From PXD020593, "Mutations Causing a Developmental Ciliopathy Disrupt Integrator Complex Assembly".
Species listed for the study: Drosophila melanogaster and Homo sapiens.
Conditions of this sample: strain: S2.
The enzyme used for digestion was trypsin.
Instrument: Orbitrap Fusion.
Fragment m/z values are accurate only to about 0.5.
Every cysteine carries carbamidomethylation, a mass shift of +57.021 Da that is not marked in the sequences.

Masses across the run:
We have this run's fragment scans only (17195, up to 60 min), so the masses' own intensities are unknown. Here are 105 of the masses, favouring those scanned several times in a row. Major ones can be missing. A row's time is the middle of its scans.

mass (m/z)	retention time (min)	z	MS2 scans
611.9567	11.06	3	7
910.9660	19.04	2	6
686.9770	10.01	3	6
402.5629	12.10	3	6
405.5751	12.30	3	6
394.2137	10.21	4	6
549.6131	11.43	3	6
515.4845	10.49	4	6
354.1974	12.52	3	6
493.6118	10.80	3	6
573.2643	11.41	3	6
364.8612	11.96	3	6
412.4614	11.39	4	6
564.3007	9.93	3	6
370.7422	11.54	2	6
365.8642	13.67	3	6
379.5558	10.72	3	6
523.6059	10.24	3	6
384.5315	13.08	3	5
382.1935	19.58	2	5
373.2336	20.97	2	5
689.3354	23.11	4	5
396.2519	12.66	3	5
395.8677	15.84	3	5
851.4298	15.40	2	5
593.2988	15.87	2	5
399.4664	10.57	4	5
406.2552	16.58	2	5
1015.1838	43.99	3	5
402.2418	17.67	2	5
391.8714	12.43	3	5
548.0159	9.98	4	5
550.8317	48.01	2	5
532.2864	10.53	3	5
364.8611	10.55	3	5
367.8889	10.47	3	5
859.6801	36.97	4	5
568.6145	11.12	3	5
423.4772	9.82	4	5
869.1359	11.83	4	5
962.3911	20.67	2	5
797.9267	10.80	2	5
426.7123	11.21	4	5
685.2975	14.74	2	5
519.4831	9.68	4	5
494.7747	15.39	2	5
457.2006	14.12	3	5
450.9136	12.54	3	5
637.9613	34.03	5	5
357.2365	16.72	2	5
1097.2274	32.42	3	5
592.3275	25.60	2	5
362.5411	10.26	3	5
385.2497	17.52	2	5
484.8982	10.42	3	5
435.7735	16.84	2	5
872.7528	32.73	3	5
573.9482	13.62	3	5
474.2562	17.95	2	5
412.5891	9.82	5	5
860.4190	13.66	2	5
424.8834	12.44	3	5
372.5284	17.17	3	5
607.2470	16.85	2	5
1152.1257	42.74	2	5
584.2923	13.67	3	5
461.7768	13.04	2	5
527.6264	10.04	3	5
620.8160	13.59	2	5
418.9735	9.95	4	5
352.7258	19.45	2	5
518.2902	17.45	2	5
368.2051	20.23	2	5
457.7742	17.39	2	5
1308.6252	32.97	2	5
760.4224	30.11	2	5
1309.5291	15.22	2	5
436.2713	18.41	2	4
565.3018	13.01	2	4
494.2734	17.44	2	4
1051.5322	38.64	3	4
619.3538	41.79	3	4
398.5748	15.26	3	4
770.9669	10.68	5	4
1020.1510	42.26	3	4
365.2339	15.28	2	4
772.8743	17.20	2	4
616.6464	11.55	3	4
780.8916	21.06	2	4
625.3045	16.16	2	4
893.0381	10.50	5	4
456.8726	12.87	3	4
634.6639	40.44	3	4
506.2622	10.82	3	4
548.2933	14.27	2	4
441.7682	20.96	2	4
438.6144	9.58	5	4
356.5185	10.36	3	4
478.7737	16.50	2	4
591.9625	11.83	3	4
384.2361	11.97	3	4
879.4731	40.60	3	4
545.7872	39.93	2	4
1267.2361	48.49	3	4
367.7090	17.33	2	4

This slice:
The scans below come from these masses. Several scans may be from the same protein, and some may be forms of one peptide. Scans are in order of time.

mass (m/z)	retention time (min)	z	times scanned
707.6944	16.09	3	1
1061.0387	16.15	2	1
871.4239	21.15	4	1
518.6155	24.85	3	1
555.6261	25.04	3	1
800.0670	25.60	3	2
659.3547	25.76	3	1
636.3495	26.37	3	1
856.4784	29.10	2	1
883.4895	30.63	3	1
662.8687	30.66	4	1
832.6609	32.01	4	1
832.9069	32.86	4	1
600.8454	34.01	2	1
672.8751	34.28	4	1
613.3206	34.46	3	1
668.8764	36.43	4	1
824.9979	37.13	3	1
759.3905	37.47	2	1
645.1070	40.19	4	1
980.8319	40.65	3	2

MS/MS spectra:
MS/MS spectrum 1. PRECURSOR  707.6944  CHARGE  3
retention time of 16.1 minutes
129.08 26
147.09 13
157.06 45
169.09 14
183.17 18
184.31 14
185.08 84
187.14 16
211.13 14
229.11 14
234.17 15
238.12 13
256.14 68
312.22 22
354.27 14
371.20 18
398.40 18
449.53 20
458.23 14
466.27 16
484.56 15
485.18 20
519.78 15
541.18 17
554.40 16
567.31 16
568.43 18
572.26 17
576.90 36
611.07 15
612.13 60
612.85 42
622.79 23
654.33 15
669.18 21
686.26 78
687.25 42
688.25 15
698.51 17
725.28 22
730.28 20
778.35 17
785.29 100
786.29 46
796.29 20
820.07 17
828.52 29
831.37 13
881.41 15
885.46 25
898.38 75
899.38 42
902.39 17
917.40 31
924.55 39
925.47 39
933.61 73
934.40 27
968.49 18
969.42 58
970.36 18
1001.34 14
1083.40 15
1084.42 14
Fragment matches: 147.09 y1+ +K, 234.17 y2+ +S, 371.20 y3+ +H, 458.23 y4+ +S, 572.26 y5+ +N, 686.26 y6+ +N, 785.29 y7+ +V, 898.38 y8+ +L, 969.42 y9+ +A, 485.18 y9++, 1083.40 y10+ +N, 828.52 y16++, 933.61 y18++ +PL, 185.08 b2+ +SP, 256.14 b3+ +A, 567.31 b6+ +PLT, 725.28 b8+ +SA, 796.29 b9+ +A, 519.78 b11++ +QN, 576.90 b12++ +N, 612.13 b13++ +A, 129.08 y1-H2O+, 881.41 y8-NH3+, 238.12 b3-H2O+, 157.06 a2+, 466.27 b5+ or y13+++, 654.33 b7+ or y12-H2O++, 669.18 y6-NH3+ or b14++, 778.35 b9-H2O+ or y15++, 924.55 b10+ or y18-H2O++, 687.25 y6+ isotope, 786.29 y7+ isotope, 899.38 y8+ isotope, 970.36 y9+ isotope
Possible sequences:
  SPAPLTSAAQNNALVNNSHSK (0.98)
Protein: AP-2 complex subunit alpha (AP-2alpha, P91926)

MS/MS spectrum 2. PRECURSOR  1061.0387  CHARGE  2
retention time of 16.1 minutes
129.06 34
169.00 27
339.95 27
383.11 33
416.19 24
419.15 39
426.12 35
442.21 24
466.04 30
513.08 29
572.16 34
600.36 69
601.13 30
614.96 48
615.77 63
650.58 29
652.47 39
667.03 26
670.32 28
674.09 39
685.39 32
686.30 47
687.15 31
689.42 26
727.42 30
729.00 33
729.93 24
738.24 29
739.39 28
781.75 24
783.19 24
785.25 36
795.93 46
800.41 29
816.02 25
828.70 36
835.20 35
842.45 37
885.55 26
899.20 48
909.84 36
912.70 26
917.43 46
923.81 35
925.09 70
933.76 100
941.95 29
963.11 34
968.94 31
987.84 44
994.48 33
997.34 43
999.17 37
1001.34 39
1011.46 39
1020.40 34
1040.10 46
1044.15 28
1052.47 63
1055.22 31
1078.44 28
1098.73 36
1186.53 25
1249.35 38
The same neutral mass as scan 1, in a different charge state and at about the same time. The peaks in common include scan 1's y5+, y6+ and y7+.
Fragment matches: 572.16 y5+, 686.30 y6+ +N, 785.25 y7+ +V, 968.94 y19++, 466.04 b5+, 129.06 y1-H2O+
Possible sequences:
  SPAPLTSAAQNNALVNNSHSK (0.90)
Protein: AP-2 complex subunit alpha (AP-2alpha, P91926)

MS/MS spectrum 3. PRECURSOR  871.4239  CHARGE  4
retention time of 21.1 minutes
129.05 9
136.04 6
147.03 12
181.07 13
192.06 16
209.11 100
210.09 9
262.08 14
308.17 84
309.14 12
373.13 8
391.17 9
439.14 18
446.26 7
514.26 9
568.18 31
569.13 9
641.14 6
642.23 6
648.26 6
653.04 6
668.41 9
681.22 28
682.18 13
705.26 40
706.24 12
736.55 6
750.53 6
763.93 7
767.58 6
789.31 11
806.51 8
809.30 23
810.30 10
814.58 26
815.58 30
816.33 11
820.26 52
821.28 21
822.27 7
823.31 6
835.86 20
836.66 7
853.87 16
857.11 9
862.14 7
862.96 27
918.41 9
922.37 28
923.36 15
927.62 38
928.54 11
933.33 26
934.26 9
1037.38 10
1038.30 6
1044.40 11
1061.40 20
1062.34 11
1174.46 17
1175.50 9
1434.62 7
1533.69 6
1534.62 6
Fragment matches: 514.26 y4+, 789.31 y6+ +FQ, 918.41 y7+ +E, 815.58 y14++, 209.11 b2+ +AH, 750.53 b13++, 814.58 b14++ +Q, 927.62 b16++ +LL, 1533.69 b27++, 862.14 b15-H2O++, 181.07 a2+, 136.04 imm. Y
Possible sequences:
  AHRPHGQPQQQAYQLLPPGDCNAEFQPLER (0.90)
Protein: glutamine--fructose-6-phosphate transaminase (isomerizing) (Gfat2, Q9VAW3)

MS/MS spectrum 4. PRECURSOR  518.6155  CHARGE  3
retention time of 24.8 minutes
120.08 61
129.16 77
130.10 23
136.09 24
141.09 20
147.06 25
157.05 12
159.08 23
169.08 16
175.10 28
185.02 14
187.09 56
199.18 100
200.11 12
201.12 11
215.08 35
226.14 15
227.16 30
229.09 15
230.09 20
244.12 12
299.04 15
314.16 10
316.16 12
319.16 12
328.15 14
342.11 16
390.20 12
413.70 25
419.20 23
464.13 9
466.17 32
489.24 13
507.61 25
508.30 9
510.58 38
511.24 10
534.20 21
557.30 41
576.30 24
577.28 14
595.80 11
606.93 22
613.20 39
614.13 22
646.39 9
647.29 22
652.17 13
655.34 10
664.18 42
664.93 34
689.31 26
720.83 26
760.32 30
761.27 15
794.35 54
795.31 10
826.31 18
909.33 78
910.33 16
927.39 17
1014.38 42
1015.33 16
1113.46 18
Fragment matches: 147.06 y1+ +K, 390.20 y3+ +GW, 576.30 y5+ +GE, 689.31 y6+ +L, 826.31 y7+ +H, 413.70 y7++, 927.39 y8+ +T, 464.13 y8++, 1014.38 y9+ +S, 507.61 y9++, 1113.46 y10+ +V, 557.30 y10++, 606.93 y11++ +V, 664.18 y12++ +D, 720.83 y13++ +L, 227.16 b2+ +LL, 342.11 b3+ +D, 316.16 y2-NH3+, 199.18 a2+, 314.16 a3+, 159.08 imm. W, 1015.33 y9+ isotope
Possible sequences:
  LLDVVSTHLGEGWK (0.99)
Protein: Protein immune deficiency (imd, Q7K4Z4)

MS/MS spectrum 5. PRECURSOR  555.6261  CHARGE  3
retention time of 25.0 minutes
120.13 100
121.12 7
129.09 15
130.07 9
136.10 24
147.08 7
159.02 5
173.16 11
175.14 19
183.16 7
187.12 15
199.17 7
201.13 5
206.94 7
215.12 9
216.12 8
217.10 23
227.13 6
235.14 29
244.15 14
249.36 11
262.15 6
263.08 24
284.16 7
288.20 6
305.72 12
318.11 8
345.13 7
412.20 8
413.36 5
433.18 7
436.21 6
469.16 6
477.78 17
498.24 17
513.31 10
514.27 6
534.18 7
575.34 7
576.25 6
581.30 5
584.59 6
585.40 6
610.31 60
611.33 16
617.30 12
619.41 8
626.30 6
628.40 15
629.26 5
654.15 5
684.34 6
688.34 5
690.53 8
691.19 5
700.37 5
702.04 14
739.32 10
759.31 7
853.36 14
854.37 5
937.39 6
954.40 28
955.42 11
Fragment matches: 175.14 y1+ +R, 513.31 y4+ +PLK, 610.31 y5+ +P, 305.72 y5++, 739.32 y6+ +E, 853.36 y7+ +N, 954.40 y8+ +T, 477.78 y8++, 534.18 y9++ +I, 628.40 y11++ +ST, 702.04 y12++ +F, 759.31 y13++ +D, 263.08 b2+ +FD, 937.39 y8-NH3+, 120.13 imm. F, 611.33 y5+ isotope, 854.37 y7+ isotope, 955.42 y8+ isotope
Possible sequences:
  FDFSTITNEPPLKR (0.99)
Protein: Inositol-3-phosphate synthase (Inos, O97477)

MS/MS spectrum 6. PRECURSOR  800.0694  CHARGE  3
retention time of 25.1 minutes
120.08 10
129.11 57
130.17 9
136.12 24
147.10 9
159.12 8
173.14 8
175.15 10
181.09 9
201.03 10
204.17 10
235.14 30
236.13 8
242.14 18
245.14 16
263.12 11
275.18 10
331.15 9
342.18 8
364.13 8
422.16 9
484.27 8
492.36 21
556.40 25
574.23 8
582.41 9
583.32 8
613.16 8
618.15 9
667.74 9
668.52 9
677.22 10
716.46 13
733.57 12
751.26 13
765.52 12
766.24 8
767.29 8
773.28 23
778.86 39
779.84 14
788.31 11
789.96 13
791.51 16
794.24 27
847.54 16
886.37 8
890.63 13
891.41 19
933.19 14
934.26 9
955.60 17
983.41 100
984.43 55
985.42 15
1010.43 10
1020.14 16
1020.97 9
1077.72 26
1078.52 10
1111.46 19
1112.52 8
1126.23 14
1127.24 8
Fragment matches: 175.15 y1+ +R, 331.15 y3+ +VG, 716.46 y7+, 773.28 y8+ +G, 886.37 y9+ +L, 983.41 y10+ +P, 492.36 y10++, 1111.46 y11+ +K, 556.40 y11++, 613.16 y12++ +I, 733.57 y14++ +LQ, 789.96 y15++ +L, 847.54 y16++ +D, 891.41 y17++ +S, 955.60 y18++ +E, 1020.14 y19++ +E, 1077.72 y20++ +D, 1126.23 y21++ +P, 751.26 y21+++, 618.15 b5+, 933.19 b8+ +SDL, 245.14 b2+ or b4++, 677.22 y13++ or a6+, 794.24 prec-H2O+++, 934.26 b8+ isotope, 984.43 y10+ isotope
Possible sequences:
  M(ox)PDEESDLLQIKPLGAGQEVGR (0.99)
Protein: Cleavage and polyadenylation specificity factor 73 (Cpsf73, Q9VE51)

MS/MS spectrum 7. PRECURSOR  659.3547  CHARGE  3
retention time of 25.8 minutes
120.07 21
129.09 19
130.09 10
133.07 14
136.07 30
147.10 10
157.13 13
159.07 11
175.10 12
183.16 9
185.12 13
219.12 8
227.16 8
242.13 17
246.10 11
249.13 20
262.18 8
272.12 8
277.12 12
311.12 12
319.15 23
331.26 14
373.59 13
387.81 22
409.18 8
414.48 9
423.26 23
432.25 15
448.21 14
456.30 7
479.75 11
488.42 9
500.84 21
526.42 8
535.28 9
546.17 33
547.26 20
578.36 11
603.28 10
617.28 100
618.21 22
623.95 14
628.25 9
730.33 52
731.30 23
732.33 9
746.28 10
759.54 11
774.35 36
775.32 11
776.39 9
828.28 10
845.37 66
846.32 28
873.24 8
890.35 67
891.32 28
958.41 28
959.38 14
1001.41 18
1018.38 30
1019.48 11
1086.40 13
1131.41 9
Fragment matches: 175.10 y1+ +R, 262.18 y2+ +S, 319.15 y3+ +G, 432.25 y4+ +I, 546.17 y5+ +N, 617.28 y6+ +A, 730.33 y7+ +I, 890.35 y8+ +C, 1018.38 y9+ +Q, 1131.41 y10+ +L, 311.12 b3+ +NPV, 448.21 b4+ +H, 331.26 b6++ +VN, 774.35 b7+ +L, 387.81 b7++, 845.37 b8+ +A, 423.26 b8++, 958.41 b9+ +L, 479.75 b9++, 623.95 b11++ +QC, 873.24 y8-NH3+, 1001.41 y9-NH3+, 500.84 y9-H2O++, 618.21 y6+ isotope, 731.30 y7+ isotope, 775.32 b7+ isotope, 846.32 b8+ isotope, 891.32 y8+ isotope, 959.38 b9+ isotope, 1019.48 y9+ isotope
Possible sequences:
  NPVHVNLALQCIANIGSR (0.99)
Protein: AP-2 complex subunit alpha (AP-2alpha, P91926)

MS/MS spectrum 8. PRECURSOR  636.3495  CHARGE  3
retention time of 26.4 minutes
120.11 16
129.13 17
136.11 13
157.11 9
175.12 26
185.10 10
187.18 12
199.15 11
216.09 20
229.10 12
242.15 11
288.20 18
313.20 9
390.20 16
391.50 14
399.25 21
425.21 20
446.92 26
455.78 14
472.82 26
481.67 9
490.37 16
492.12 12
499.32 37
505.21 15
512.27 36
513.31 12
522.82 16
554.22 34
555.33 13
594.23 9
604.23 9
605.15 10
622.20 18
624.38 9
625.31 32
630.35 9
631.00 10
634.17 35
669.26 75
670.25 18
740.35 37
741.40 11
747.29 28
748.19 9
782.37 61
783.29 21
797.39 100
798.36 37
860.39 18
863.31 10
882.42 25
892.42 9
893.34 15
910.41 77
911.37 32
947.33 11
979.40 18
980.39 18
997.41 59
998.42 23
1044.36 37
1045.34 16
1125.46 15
Fragment matches: 175.12 y1+ +R, 288.20 y2+ +I, 425.21 y3+ +H, 554.22 y4+ +E, 669.26 y5+ +D, 782.37 y6+ +L, 910.41 y7+ +Q, 997.41 y8+ +S, 512.27 b4+, 625.31 b5+ +I, 313.20 b5++, 740.35 b6+ +D, 797.39 b7+ +G, 893.34 y7-NH3+, 129.13 a1+, 242.15 a2+, 399.25 b3+ or b7++, 455.78 b8++ or y7++, 490.37 b9-H2O++ or y8-H2O++, 499.32 y8++ or b9++, 892.42 y7-H2O+ or b8-H2O+, 979.40 y8-H2O+ or b9-H2O+, 630.35 prec-H2O+++, 513.31 b4+ isotope, 555.33 y4+ isotope, 670.25 y5+ isotope, 741.40 b6+ isotope, 783.29 y6+ isotope, 798.36 b7+ isotope, 911.37 y7+ isotope, 998.42 y8+ isotope
Possible sequences:
  RLEIIDGLSQLDEHIR (0.99)
Protein: glutamine--fructose-6-phosphate transaminase (isomerizing) (Gfat2, Q9VAW3)

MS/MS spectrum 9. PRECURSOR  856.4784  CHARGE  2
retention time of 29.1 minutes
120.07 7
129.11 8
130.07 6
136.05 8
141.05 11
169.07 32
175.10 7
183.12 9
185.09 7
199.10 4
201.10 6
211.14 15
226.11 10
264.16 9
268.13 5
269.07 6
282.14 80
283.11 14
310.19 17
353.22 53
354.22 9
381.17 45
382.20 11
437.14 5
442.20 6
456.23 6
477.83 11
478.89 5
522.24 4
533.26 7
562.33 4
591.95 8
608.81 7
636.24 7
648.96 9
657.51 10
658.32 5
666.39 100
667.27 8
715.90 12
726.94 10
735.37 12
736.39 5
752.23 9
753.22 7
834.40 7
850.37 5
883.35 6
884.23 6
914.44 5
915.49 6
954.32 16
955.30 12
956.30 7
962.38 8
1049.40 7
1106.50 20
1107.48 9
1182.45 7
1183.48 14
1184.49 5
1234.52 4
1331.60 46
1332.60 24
Fragment matches: 175.10 y1+ +R, 522.24 y4+ +SLF, 636.24 y5+ +N, 735.37 y6+ +V, 834.40 y7+ +V, 962.38 y8+ +Q, 1049.40 y9+ +S, 1106.50 y10+ +G, 1234.52 y11+ +Q, 1331.60 y12+ +P, 666.39 y12++, 715.90 y13++ +V, 169.07 b2+ +AP, 282.14 b3+ +L, 381.17 b4+ +V, 608.81 y11-H2O++, 657.51 y12-H2O++, 264.16 b3-H2O+, 141.05 a2+, 353.22 a4+, 850.37 a9+, 120.07 imm. F, 382.20 b4+ isotope, 736.39 y6+ isotope, 1107.48 y10+ isotope, 1332.60 y12+ isotope
Possible sequences:
  APLVPQGSQVVNSLFR (0.99)
Protein: Inositol-3-phosphate synthase (Inos, O97477)

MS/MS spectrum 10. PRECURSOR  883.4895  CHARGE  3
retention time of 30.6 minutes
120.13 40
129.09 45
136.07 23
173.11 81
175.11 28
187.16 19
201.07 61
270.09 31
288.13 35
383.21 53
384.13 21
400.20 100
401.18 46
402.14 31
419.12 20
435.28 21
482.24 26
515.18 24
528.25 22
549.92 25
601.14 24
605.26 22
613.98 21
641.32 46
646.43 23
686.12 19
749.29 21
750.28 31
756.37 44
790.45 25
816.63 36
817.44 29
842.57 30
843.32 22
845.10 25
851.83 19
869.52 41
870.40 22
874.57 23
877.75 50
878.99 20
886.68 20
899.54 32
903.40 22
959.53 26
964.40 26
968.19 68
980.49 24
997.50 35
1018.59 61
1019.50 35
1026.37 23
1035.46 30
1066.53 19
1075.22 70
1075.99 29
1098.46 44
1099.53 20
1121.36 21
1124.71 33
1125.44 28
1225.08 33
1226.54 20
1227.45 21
Fragment matches: 175.11 y1+ +R, 400.20 y4+ +PGA, 528.25 y5+ +K, 641.32 y6+ +L, 756.37 y7+ +D, 869.52 y8+ +L, 435.28 y8++, 997.50 y9+ +Q, 1098.46 y10+ +T, 549.92 y10++, 1226.54 y11+ +Q, 613.98 y11++, 843.32 y15++, 899.54 y16++ +L, 968.19 y17++ +H, 1018.59 y18++ +T, 1075.22 y19++ +L, 1124.71 y20++ +V, 1225.08 y22++ +SL, 201.07 b2+ +TV, 288.13 b3+ +S, 964.40 b9+, 1035.46 b10+ +A, 1125.44 b20++, 980.49 y9-NH3+, 270.09 b3-H2O+, 383.21 b4-H2O+, 482.24 b5-H2O+, 646.43 b12-H2O++, 173.11 a2+, 750.28 y13++ or y20+++, 877.75 prec-H2O+++, 870.40 y8+ isotope, 1099.53 y10+ isotope
Possible sequences:
  TVSLVLTHLANCIQTQLDLKPGAR (0.99)
Protein: Serendipity locus protein delta (Sry-delta, P07664)

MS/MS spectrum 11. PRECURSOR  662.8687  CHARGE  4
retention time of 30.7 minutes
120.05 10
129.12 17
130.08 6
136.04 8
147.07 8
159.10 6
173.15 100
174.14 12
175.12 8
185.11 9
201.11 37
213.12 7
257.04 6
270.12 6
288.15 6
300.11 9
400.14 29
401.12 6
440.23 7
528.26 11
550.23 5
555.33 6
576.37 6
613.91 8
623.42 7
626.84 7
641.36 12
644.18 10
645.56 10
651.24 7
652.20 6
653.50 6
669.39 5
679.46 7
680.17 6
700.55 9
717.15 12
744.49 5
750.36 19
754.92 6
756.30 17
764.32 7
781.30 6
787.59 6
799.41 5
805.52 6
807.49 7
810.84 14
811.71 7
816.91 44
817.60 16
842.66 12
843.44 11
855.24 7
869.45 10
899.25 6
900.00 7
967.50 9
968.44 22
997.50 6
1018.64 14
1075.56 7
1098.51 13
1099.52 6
Same neutral mass as scan 10, at another charge and at about the same time. The peaks in common include that scan's y6+, y7+, y8+, y9+, y10+, y11++, y17++ and y18++.
Fragment matches: 400.14 y4+, 528.26 y5+ +K, 641.36 y6+ +L, 756.30 y7+ +D, 869.45 y8+ +L, 997.50 y9+ +Q, 1098.51 y10+ +T, 613.91 y11++ +Q, 807.49 y14++ +NCI, 968.44 y17++ +HLA, 1018.64 y18++ +T, 717.15 y19+++ +L, 816.91 y22+++ +SLV, 201.11 b2+ +TV, 288.15 b3+ +S, 623.42 y6-H2O+, 270.12 b3-H2O+, 817.60 b15-H2O++, 173.15 a2+, 750.36 y13++ or y20+++, 1099.52 y10+ isotope
Possible sequences:
  TVSLVLTHLANCIQTQLDLKPGAR (0.99)
Protein: Serendipity locus protein delta (Sry-delta, P07664)

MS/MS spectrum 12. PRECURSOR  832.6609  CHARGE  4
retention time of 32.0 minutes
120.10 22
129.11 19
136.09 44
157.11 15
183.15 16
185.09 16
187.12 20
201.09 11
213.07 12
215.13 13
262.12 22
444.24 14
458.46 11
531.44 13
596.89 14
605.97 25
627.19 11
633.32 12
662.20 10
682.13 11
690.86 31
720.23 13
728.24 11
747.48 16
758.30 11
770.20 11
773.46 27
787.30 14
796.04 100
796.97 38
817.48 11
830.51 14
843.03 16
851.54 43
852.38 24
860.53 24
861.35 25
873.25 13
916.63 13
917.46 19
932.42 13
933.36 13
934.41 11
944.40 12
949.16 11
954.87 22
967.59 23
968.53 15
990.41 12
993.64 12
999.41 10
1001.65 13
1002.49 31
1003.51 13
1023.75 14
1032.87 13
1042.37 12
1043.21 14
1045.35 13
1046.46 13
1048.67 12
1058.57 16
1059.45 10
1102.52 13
Fragment matches: 262.12 y2+ +SR, 627.19 y5+ +SMF, 728.24 y6+ +T, 1042.37 y9+ +SNI, 690.86 y13++, 747.48 y14++ +I, 796.04 y15++ +P, 967.59 y18++ +TIE, 633.32 b5+, 861.35 b7+ +LD, 932.42 b8+ +A, 1102.52 b10+ +LG, 157.11 y1-H2O+, 851.54 y16-H2O++, 201.09 a2+, 860.53 y16++ or b15-H2O++, 120.10 imm. F, 136.09 imm. Y
Possible sequences:
  LDKFELDALGYETIEPIGGSHSNITSMFSR (0.99)
Protein: ADP-ribosylation factor GTPase activating protein 3, isoform H (ArfGAP3, A8JNX0)

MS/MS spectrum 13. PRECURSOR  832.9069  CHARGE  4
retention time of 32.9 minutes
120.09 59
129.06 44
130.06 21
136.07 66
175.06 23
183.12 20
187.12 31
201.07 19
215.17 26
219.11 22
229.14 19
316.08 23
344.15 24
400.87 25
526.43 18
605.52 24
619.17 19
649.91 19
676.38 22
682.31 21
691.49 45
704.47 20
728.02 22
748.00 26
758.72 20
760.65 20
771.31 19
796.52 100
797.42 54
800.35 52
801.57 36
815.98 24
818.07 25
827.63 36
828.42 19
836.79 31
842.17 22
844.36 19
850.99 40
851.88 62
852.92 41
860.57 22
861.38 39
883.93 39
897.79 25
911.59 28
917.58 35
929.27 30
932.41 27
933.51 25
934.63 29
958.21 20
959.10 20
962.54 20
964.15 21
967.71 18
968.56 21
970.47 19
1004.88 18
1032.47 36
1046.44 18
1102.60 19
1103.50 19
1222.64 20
Against scan 12, the neutral mass is about 0.98 Da heavier. The peaks in common include that scan's b8+, b10+ and y15++.
Fragment matches: 175.06 y1+ +R, 691.49 y13++, 748.00 y14++ +I, 796.52 y15++ +P, 917.58 y17++ +IE, 1032.47 y19++ +ET, 229.14 b2+ +LD, 932.41 b8+, 1102.60 b10+ +LG, 959.10 y18-H2O++, 844.36 b7-NH3+, 201.07 a2+, 861.38 b7+ or y16++, 120.09 imm. F, 136.07 imm. Y
Possible sequences:
  LDKFELDALGYETIEPIGGSHSN(deam)ITSMFSR (0.65)
Protein: ADP-ribosylation factor GTPase activating protein 3, isoform H (ArfGAP3, A8JNX0), if the peptide is right

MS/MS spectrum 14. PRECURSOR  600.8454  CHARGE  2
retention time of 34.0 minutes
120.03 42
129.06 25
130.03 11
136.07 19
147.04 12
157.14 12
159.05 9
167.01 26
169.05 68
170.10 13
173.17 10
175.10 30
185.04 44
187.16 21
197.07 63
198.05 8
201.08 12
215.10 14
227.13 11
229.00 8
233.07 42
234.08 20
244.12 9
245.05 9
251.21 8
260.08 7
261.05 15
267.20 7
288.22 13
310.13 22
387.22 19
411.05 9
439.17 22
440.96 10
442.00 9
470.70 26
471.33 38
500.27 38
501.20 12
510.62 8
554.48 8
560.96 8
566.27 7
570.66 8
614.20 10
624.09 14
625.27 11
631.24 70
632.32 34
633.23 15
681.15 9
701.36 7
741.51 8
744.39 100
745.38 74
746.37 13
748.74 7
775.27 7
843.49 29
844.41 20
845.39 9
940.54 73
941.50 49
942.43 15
Fragment matches: 175.10 y1+ +R, 288.22 y2+ +L, 387.22 y3+ +V, 500.27 y4+ +I, 631.24 y5+ +M, 744.39 y6+ +L, 843.49 y7+ +V, 940.54 y8+ +P, 261.05 b2+ +EM, 701.36 b6+, 157.14 y1-H2O+, 439.17 b4-H2O+, 233.07 a2+, 501.20 y4+ isotope, 632.32 y5+ isotope, 941.50 y8+ isotope
Possible sequences:
  EMPVLMIVLR (0.99)
Protein: glutamine--fructose-6-phosphate transaminase (isomerizing) (Gfat2, Q9VAW3)

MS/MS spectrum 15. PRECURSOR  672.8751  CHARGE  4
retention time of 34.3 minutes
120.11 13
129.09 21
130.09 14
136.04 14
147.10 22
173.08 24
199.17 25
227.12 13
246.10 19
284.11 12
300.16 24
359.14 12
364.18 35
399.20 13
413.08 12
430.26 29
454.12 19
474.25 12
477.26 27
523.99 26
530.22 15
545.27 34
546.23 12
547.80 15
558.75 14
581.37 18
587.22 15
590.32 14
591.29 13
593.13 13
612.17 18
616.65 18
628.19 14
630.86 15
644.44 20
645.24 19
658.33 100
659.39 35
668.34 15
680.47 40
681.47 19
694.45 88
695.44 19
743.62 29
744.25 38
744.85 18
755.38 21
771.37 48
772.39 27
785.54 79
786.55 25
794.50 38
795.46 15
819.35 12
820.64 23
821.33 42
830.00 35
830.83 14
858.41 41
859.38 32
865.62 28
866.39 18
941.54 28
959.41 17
Fragment matches: 147.10 y1+ +K, 246.10 y2+ +V, 359.14 y3+ +L, 430.26 y4+ +A, 545.27 y5+ +D, 658.33 y6+ +I, 771.37 y7+ +L, 858.41 y8+ +S, 227.12 b2+ +II, 364.18 b3+ +H, 477.26 b4+ +L, 590.32 b5+ +L, 819.35 b7+ +ND, 474.25 b8++ +Q, 694.45 b12++, 744.25 b13++ +V, 794.50 b14++ +T, 830.00 b15++ +A, 865.62 b16++ +A, 129.09 y1-H2O+, 941.54 y9-H2O+, 785.54 b14-H2O++, 199.17 a2+, 959.41 b18++ or y9+, 668.34 prec-H2O++++, 546.23 y5+ isotope, 659.39 y6+ isotope, 772.39 y7+ isotope
Possible sequences:
  IIHLLNDQHM(ox)GVVTAATSLIDALVK (0.99)
Protein: AP-2 complex subunit alpha (AP-2alpha, P91926)

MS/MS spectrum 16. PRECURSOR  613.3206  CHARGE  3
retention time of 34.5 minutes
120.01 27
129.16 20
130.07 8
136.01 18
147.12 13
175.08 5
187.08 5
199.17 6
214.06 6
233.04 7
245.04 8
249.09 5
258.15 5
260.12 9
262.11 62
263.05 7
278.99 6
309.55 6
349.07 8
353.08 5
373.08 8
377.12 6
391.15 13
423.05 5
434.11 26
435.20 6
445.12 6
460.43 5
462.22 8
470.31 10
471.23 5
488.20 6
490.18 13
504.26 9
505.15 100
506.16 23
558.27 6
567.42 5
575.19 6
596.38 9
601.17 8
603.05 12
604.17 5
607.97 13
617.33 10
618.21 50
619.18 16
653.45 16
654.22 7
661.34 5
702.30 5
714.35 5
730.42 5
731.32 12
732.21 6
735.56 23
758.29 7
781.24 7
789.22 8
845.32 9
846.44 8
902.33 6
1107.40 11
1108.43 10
Fragment matches: 175.08 y1+ +R, 262.11 y2+ +S, 434.11 y4+ +GD, 505.15 y5+ +A, 618.21 y6+ +I, 309.55 y6++, 845.32 y8+ +NL, 902.33 y9+ +G, 214.06 b3+ +VGG, 490.18 b5+ +YI, 1107.40 b11+, 245.04 y2-NH3+, 601.17 y6-NH3+, 714.35 y7-NH3+, 349.07 a4+, 462.22 a5+, 120.01 imm. F, 136.01 imm. Y, 435.20 y4+ isotope, 506.16 y5+ isotope, 619.18 y6+ isotope, 1108.43 b11+ isotope
Possible sequences:
  VGGYILGEFGNLIAGDSR (0.99)
Protein: AP-2 complex subunit alpha (AP-2alpha, P91926)

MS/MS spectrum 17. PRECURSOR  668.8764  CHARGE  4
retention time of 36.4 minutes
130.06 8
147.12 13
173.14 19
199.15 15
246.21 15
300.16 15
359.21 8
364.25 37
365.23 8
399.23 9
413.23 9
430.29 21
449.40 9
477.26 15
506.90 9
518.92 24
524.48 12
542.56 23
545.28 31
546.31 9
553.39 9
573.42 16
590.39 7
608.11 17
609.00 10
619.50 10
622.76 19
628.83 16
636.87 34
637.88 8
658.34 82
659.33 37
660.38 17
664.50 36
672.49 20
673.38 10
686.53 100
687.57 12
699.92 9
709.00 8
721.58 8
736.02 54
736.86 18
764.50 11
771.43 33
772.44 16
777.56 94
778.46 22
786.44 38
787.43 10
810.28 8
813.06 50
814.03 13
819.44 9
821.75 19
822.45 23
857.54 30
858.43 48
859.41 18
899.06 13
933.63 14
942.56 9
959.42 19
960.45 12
Against scan 15, this peptide measures about 15.99 Da lighter. Recurring here: that scan's y1+, y2+, y3+, y4+, y5+, y6+, y7+ and y8+. Shifted by that mass, divided by the ion's charge: scan 15's b12++ to 686.53, b13++ to 736.02, b14++ to 786.44, b16++ to 857.54.
Fragment matches: 147.12 y1+ +K, 246.21 y2+ +V, 359.21 y3+ +L, 430.29 y4+ +A, 545.28 y5+ +D, 658.34 y6+ +I, 771.43 y7+ +L, 858.43 y8+ +S, 959.42 y9+ +T, 364.25 b3+ +IIH, 477.26 b4+ +L, 590.39 b5+ +L, 819.44 b7+ +ND, 636.87 b11++, 686.53 b12++ +V, 736.02 b13++ +V, 786.44 b14++ +T, 857.54 b16++ +AA, 130.06 y1-NH3+, 413.23 y4-NH3+, 777.56 b14-H2O++, 813.06 b15-H2O++, 899.06 b17-H2O++, 199.15 a2+, 942.56 b18-H2O++ or y9-NH3+, 664.50 prec-H2O++++, 365.23 b3+ isotope, 546.31 y5+ isotope, 659.33 y6+ isotope, 772.44 y7+ isotope, 859.41 y8+ isotope, 960.45 y9+ isotope
Possible sequences:
  IIHLLNDQHMGVVTAATSLIDALVK (0.99)
Protein: AP-2 complex subunit alpha (AP-2alpha, P91926)

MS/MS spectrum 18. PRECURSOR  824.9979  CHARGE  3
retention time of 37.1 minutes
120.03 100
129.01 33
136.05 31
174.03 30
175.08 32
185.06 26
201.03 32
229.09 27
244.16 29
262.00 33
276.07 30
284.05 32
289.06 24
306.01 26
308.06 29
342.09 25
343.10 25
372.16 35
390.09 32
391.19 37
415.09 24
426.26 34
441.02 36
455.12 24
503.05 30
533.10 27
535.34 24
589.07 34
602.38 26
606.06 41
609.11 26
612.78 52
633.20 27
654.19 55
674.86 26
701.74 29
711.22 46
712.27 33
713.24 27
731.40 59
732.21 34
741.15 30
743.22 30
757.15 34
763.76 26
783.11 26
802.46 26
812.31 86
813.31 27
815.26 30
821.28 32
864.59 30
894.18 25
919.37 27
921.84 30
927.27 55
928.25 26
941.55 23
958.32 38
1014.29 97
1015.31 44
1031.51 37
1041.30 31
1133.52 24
Fragment matches: 175.08 y1+ +R, 306.01 y2+ +M, 284.05 y5++ +SSS, 654.19 y6+ +S, 711.22 y7+ +G, 812.31 y8+ +T, 927.27 y9+ +D, 1014.29 y10+ +S, 815.26 y16++, 174.03 b1+ +(ac)-M, 390.09 b3+ +DT, 1041.30 b19++, 289.06 b2+ or y2-NH3+, 120.03 imm. F, 813.31 y8+ isotope, 928.25 y9+ isotope, 1015.31 y10+ isotope
Possible sequences:
  (ac)-MDTCFFCGAVDLSDTGSSSSMR (0.99)
Protein: Serendipity locus protein delta (Sry-delta, P07664)

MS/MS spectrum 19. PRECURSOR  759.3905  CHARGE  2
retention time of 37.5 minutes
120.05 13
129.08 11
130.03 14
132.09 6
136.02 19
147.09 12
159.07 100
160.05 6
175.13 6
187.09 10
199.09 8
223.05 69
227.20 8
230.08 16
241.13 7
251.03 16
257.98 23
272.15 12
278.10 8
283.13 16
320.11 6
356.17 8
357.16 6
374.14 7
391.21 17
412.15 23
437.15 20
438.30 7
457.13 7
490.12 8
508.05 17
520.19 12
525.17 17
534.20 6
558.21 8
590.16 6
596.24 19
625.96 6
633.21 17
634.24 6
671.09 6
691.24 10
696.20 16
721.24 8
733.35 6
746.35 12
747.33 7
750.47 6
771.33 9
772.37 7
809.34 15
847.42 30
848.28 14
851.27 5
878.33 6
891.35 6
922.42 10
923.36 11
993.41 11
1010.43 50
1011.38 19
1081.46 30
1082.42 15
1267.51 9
Fragment matches: 147.09 y1+ +K, 278.10 y2+ +M, 391.21 y3+ +L, 520.19 y4+ +E, 633.21 y5+ +L, 746.35 y6+ +L, 847.42 y7+ +T, 1010.43 y8+ +Y, 1081.46 y9+ +A, 1267.51 y10+ +W, 251.03 b2+ +SY, 437.15 b3+ +W, 508.05 b4+ +A, 671.09 b5+ +Y, 129.08 y1-H2O+, 130.03 y1-NH3+, 374.14 y3-NH3+, 993.41 y8-NH3+, 490.12 b4-H2O+, 223.05 a2+, 750.47 prec-H2O++, 136.02 imm. Y, 159.07 imm. W, 438.30 b3+ isotope, 747.33 y6+ isotope, 848.28 y7+ isotope, 1011.38 y8+ isotope, 1082.42 y9+ isotope
Possible sequences:
  SYWAYTLLELMK (0.99)
Protein: Histone acetyltransferase MOF (mof, O02193)

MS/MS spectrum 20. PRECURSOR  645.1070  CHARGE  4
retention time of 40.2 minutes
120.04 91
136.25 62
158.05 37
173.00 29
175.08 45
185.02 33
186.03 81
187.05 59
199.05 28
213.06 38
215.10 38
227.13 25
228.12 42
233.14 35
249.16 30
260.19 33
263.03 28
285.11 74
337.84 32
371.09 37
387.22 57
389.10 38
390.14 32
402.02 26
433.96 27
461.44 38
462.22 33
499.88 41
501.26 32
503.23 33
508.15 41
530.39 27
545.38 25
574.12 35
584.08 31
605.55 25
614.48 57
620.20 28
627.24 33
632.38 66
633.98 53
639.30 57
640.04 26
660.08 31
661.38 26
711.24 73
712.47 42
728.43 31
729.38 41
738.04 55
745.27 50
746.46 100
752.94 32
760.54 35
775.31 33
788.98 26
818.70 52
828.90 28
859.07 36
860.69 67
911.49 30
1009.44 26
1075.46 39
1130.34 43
Fragment matches: 175.08 y1+ +R, 387.22 y3+ +LV, 614.48 y5+ +NL, 633.98 y11++, 860.69 y15++, 186.03 b2+ +NA, 285.11 b3+ +V, 545.38 b5+ +LF, 745.27 b7+ +EA, 158.05 a2+, 120.04 imm. F
Possible sequences:
  NAVLFEAINLIIHSDSEPNLLVR (0.99)
Protein: AP-2 complex subunit alpha (AP-2alpha, P91926)

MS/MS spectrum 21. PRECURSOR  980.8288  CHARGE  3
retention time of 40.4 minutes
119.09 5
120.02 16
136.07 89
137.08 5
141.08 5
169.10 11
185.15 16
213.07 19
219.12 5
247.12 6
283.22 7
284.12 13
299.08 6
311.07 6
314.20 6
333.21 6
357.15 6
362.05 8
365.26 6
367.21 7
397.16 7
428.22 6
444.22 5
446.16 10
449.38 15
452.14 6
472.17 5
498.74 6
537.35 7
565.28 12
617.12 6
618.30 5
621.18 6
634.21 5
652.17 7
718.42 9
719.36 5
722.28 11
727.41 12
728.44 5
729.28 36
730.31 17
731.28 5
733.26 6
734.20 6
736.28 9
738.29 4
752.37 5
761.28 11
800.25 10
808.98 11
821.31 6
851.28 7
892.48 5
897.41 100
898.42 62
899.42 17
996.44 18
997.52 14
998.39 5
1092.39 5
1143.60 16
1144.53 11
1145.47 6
Fragment matches: 333.21 y3+ +SVK, 446.16 y4+ +L, 729.28 y6+ +PW, 365.26 y6++, 800.25 y7+ +A, 897.41 y8+ +P, 449.38 y8++, 996.44 y9+ +V, 498.74 y9++, 1143.60 y10+ +F, 213.07 b2+ +IV, 314.20 b3+ +T, 472.17 b5+ +AS, 736.28 b7+ +YT, 851.28 b8+ +D, 1092.39 b10+ +LQ, 428.22 y4-H2O+, 367.21 b4-H2O+, 727.41 b13-H2O++, 808.98 b14-H2O++, 185.15 a2+, 357.15 a4+, 444.22 a5+, 120.02 imm. F, 136.07 imm. Y, 730.31 y6+ isotope, 898.42 y8+ isotope, 997.52 y9+ isotope, 1144.53 y10+ isotope
Possible sequences:
  IVTASYTDLQDYTYYFVPAPWLSVK (0.99)
Protein: AP-2 complex subunit alpha (AP-2alpha, P91926)

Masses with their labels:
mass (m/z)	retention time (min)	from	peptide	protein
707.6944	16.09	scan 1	SPAPLTSAAQNNALVNNSHSK	AP-2alpha
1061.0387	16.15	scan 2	SPAPLTSAAQNNALVNNSHSK	AP-2alpha
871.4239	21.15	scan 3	AHRPHGQPQQQAYQLLPPGDCNAEFQPLER	Gfat2
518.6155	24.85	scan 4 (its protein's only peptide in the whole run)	LLDVVSTHLGEGWK	imd (rests on one peptide)
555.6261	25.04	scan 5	FDFSTITNEPPLKR	Inos
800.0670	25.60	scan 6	M(ox)PDEESDLLQIKPLGAGQEVGR	Cpsf73
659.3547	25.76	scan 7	NPVHVNLALQCIANIGSR	AP-2alpha
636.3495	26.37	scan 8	RLEIIDGLSQLDEHIR	Gfat2
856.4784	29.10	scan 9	APLVPQGSQVVNSLFR	Inos
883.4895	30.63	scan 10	TVSLVLTHLANCIQTQLDLKPGAR	Sry-delta
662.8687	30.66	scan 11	TVSLVLTHLANCIQTQLDLKPGAR	Sry-delta
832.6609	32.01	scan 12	LDKFELDALGYETIEPIGGSHSNITSMFSR	ArfGAP3
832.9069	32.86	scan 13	LDKFELDALGYETIEPIGGSHSN(deam)ITSMFSR (uncertain)	ArfGAP3, if the peptide is right
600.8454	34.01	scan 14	EMPVLMIVLR	Gfat2
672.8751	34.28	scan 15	IIHLLNDQHM(ox)GVVTAATSLIDALVK	AP-2alpha
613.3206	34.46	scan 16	VGGYILGEFGNLIAGDSR	AP-2alpha
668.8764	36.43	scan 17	IIHLLNDQHMGVVTAATSLIDALVK	AP-2alpha
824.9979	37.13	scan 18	(ac)-MDTCFFCGAVDLSDTGSSSSMR	Sry-delta
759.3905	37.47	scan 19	SYWAYTLLELMK	mof
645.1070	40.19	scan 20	NAVLFEAINLIIHSDSEPNLLVR	AP-2alpha
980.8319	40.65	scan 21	IVTASYTDLQDYTYYFVPAPWLSVK	AP-2alpha

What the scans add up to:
- Scans 1, 2, 7, 15, 16, 17, 20 and 21: 6 peptides of AP-2 complex subunit alpha (AP-2alpha, P91926). These scans cover residues 123-140, 191-215, 235-259, 307-329, 499-516 and 634-654 of its 940 residues.
- Scans 3, 8 and 14: 3 peptides of glutamine--fructose-6-phosphate transaminase (isomerizing) (Gfat2, Q9VAW3). These scans cover residues 224-253, 505-520 and 588-597 of its 683 residues.
- Scans 5 and 9: 2 peptides of Inositol-3-phosphate synthase (Inos, O97477). These scans cover residues 472-487 and 514-527 of its 565 residues.
- Scans 10, 11 and 18: 2 peptides of Serendipity locus protein delta (Sry-delta, P07664). These scans cover residues 1-22 and 36-59 of its 433 residues.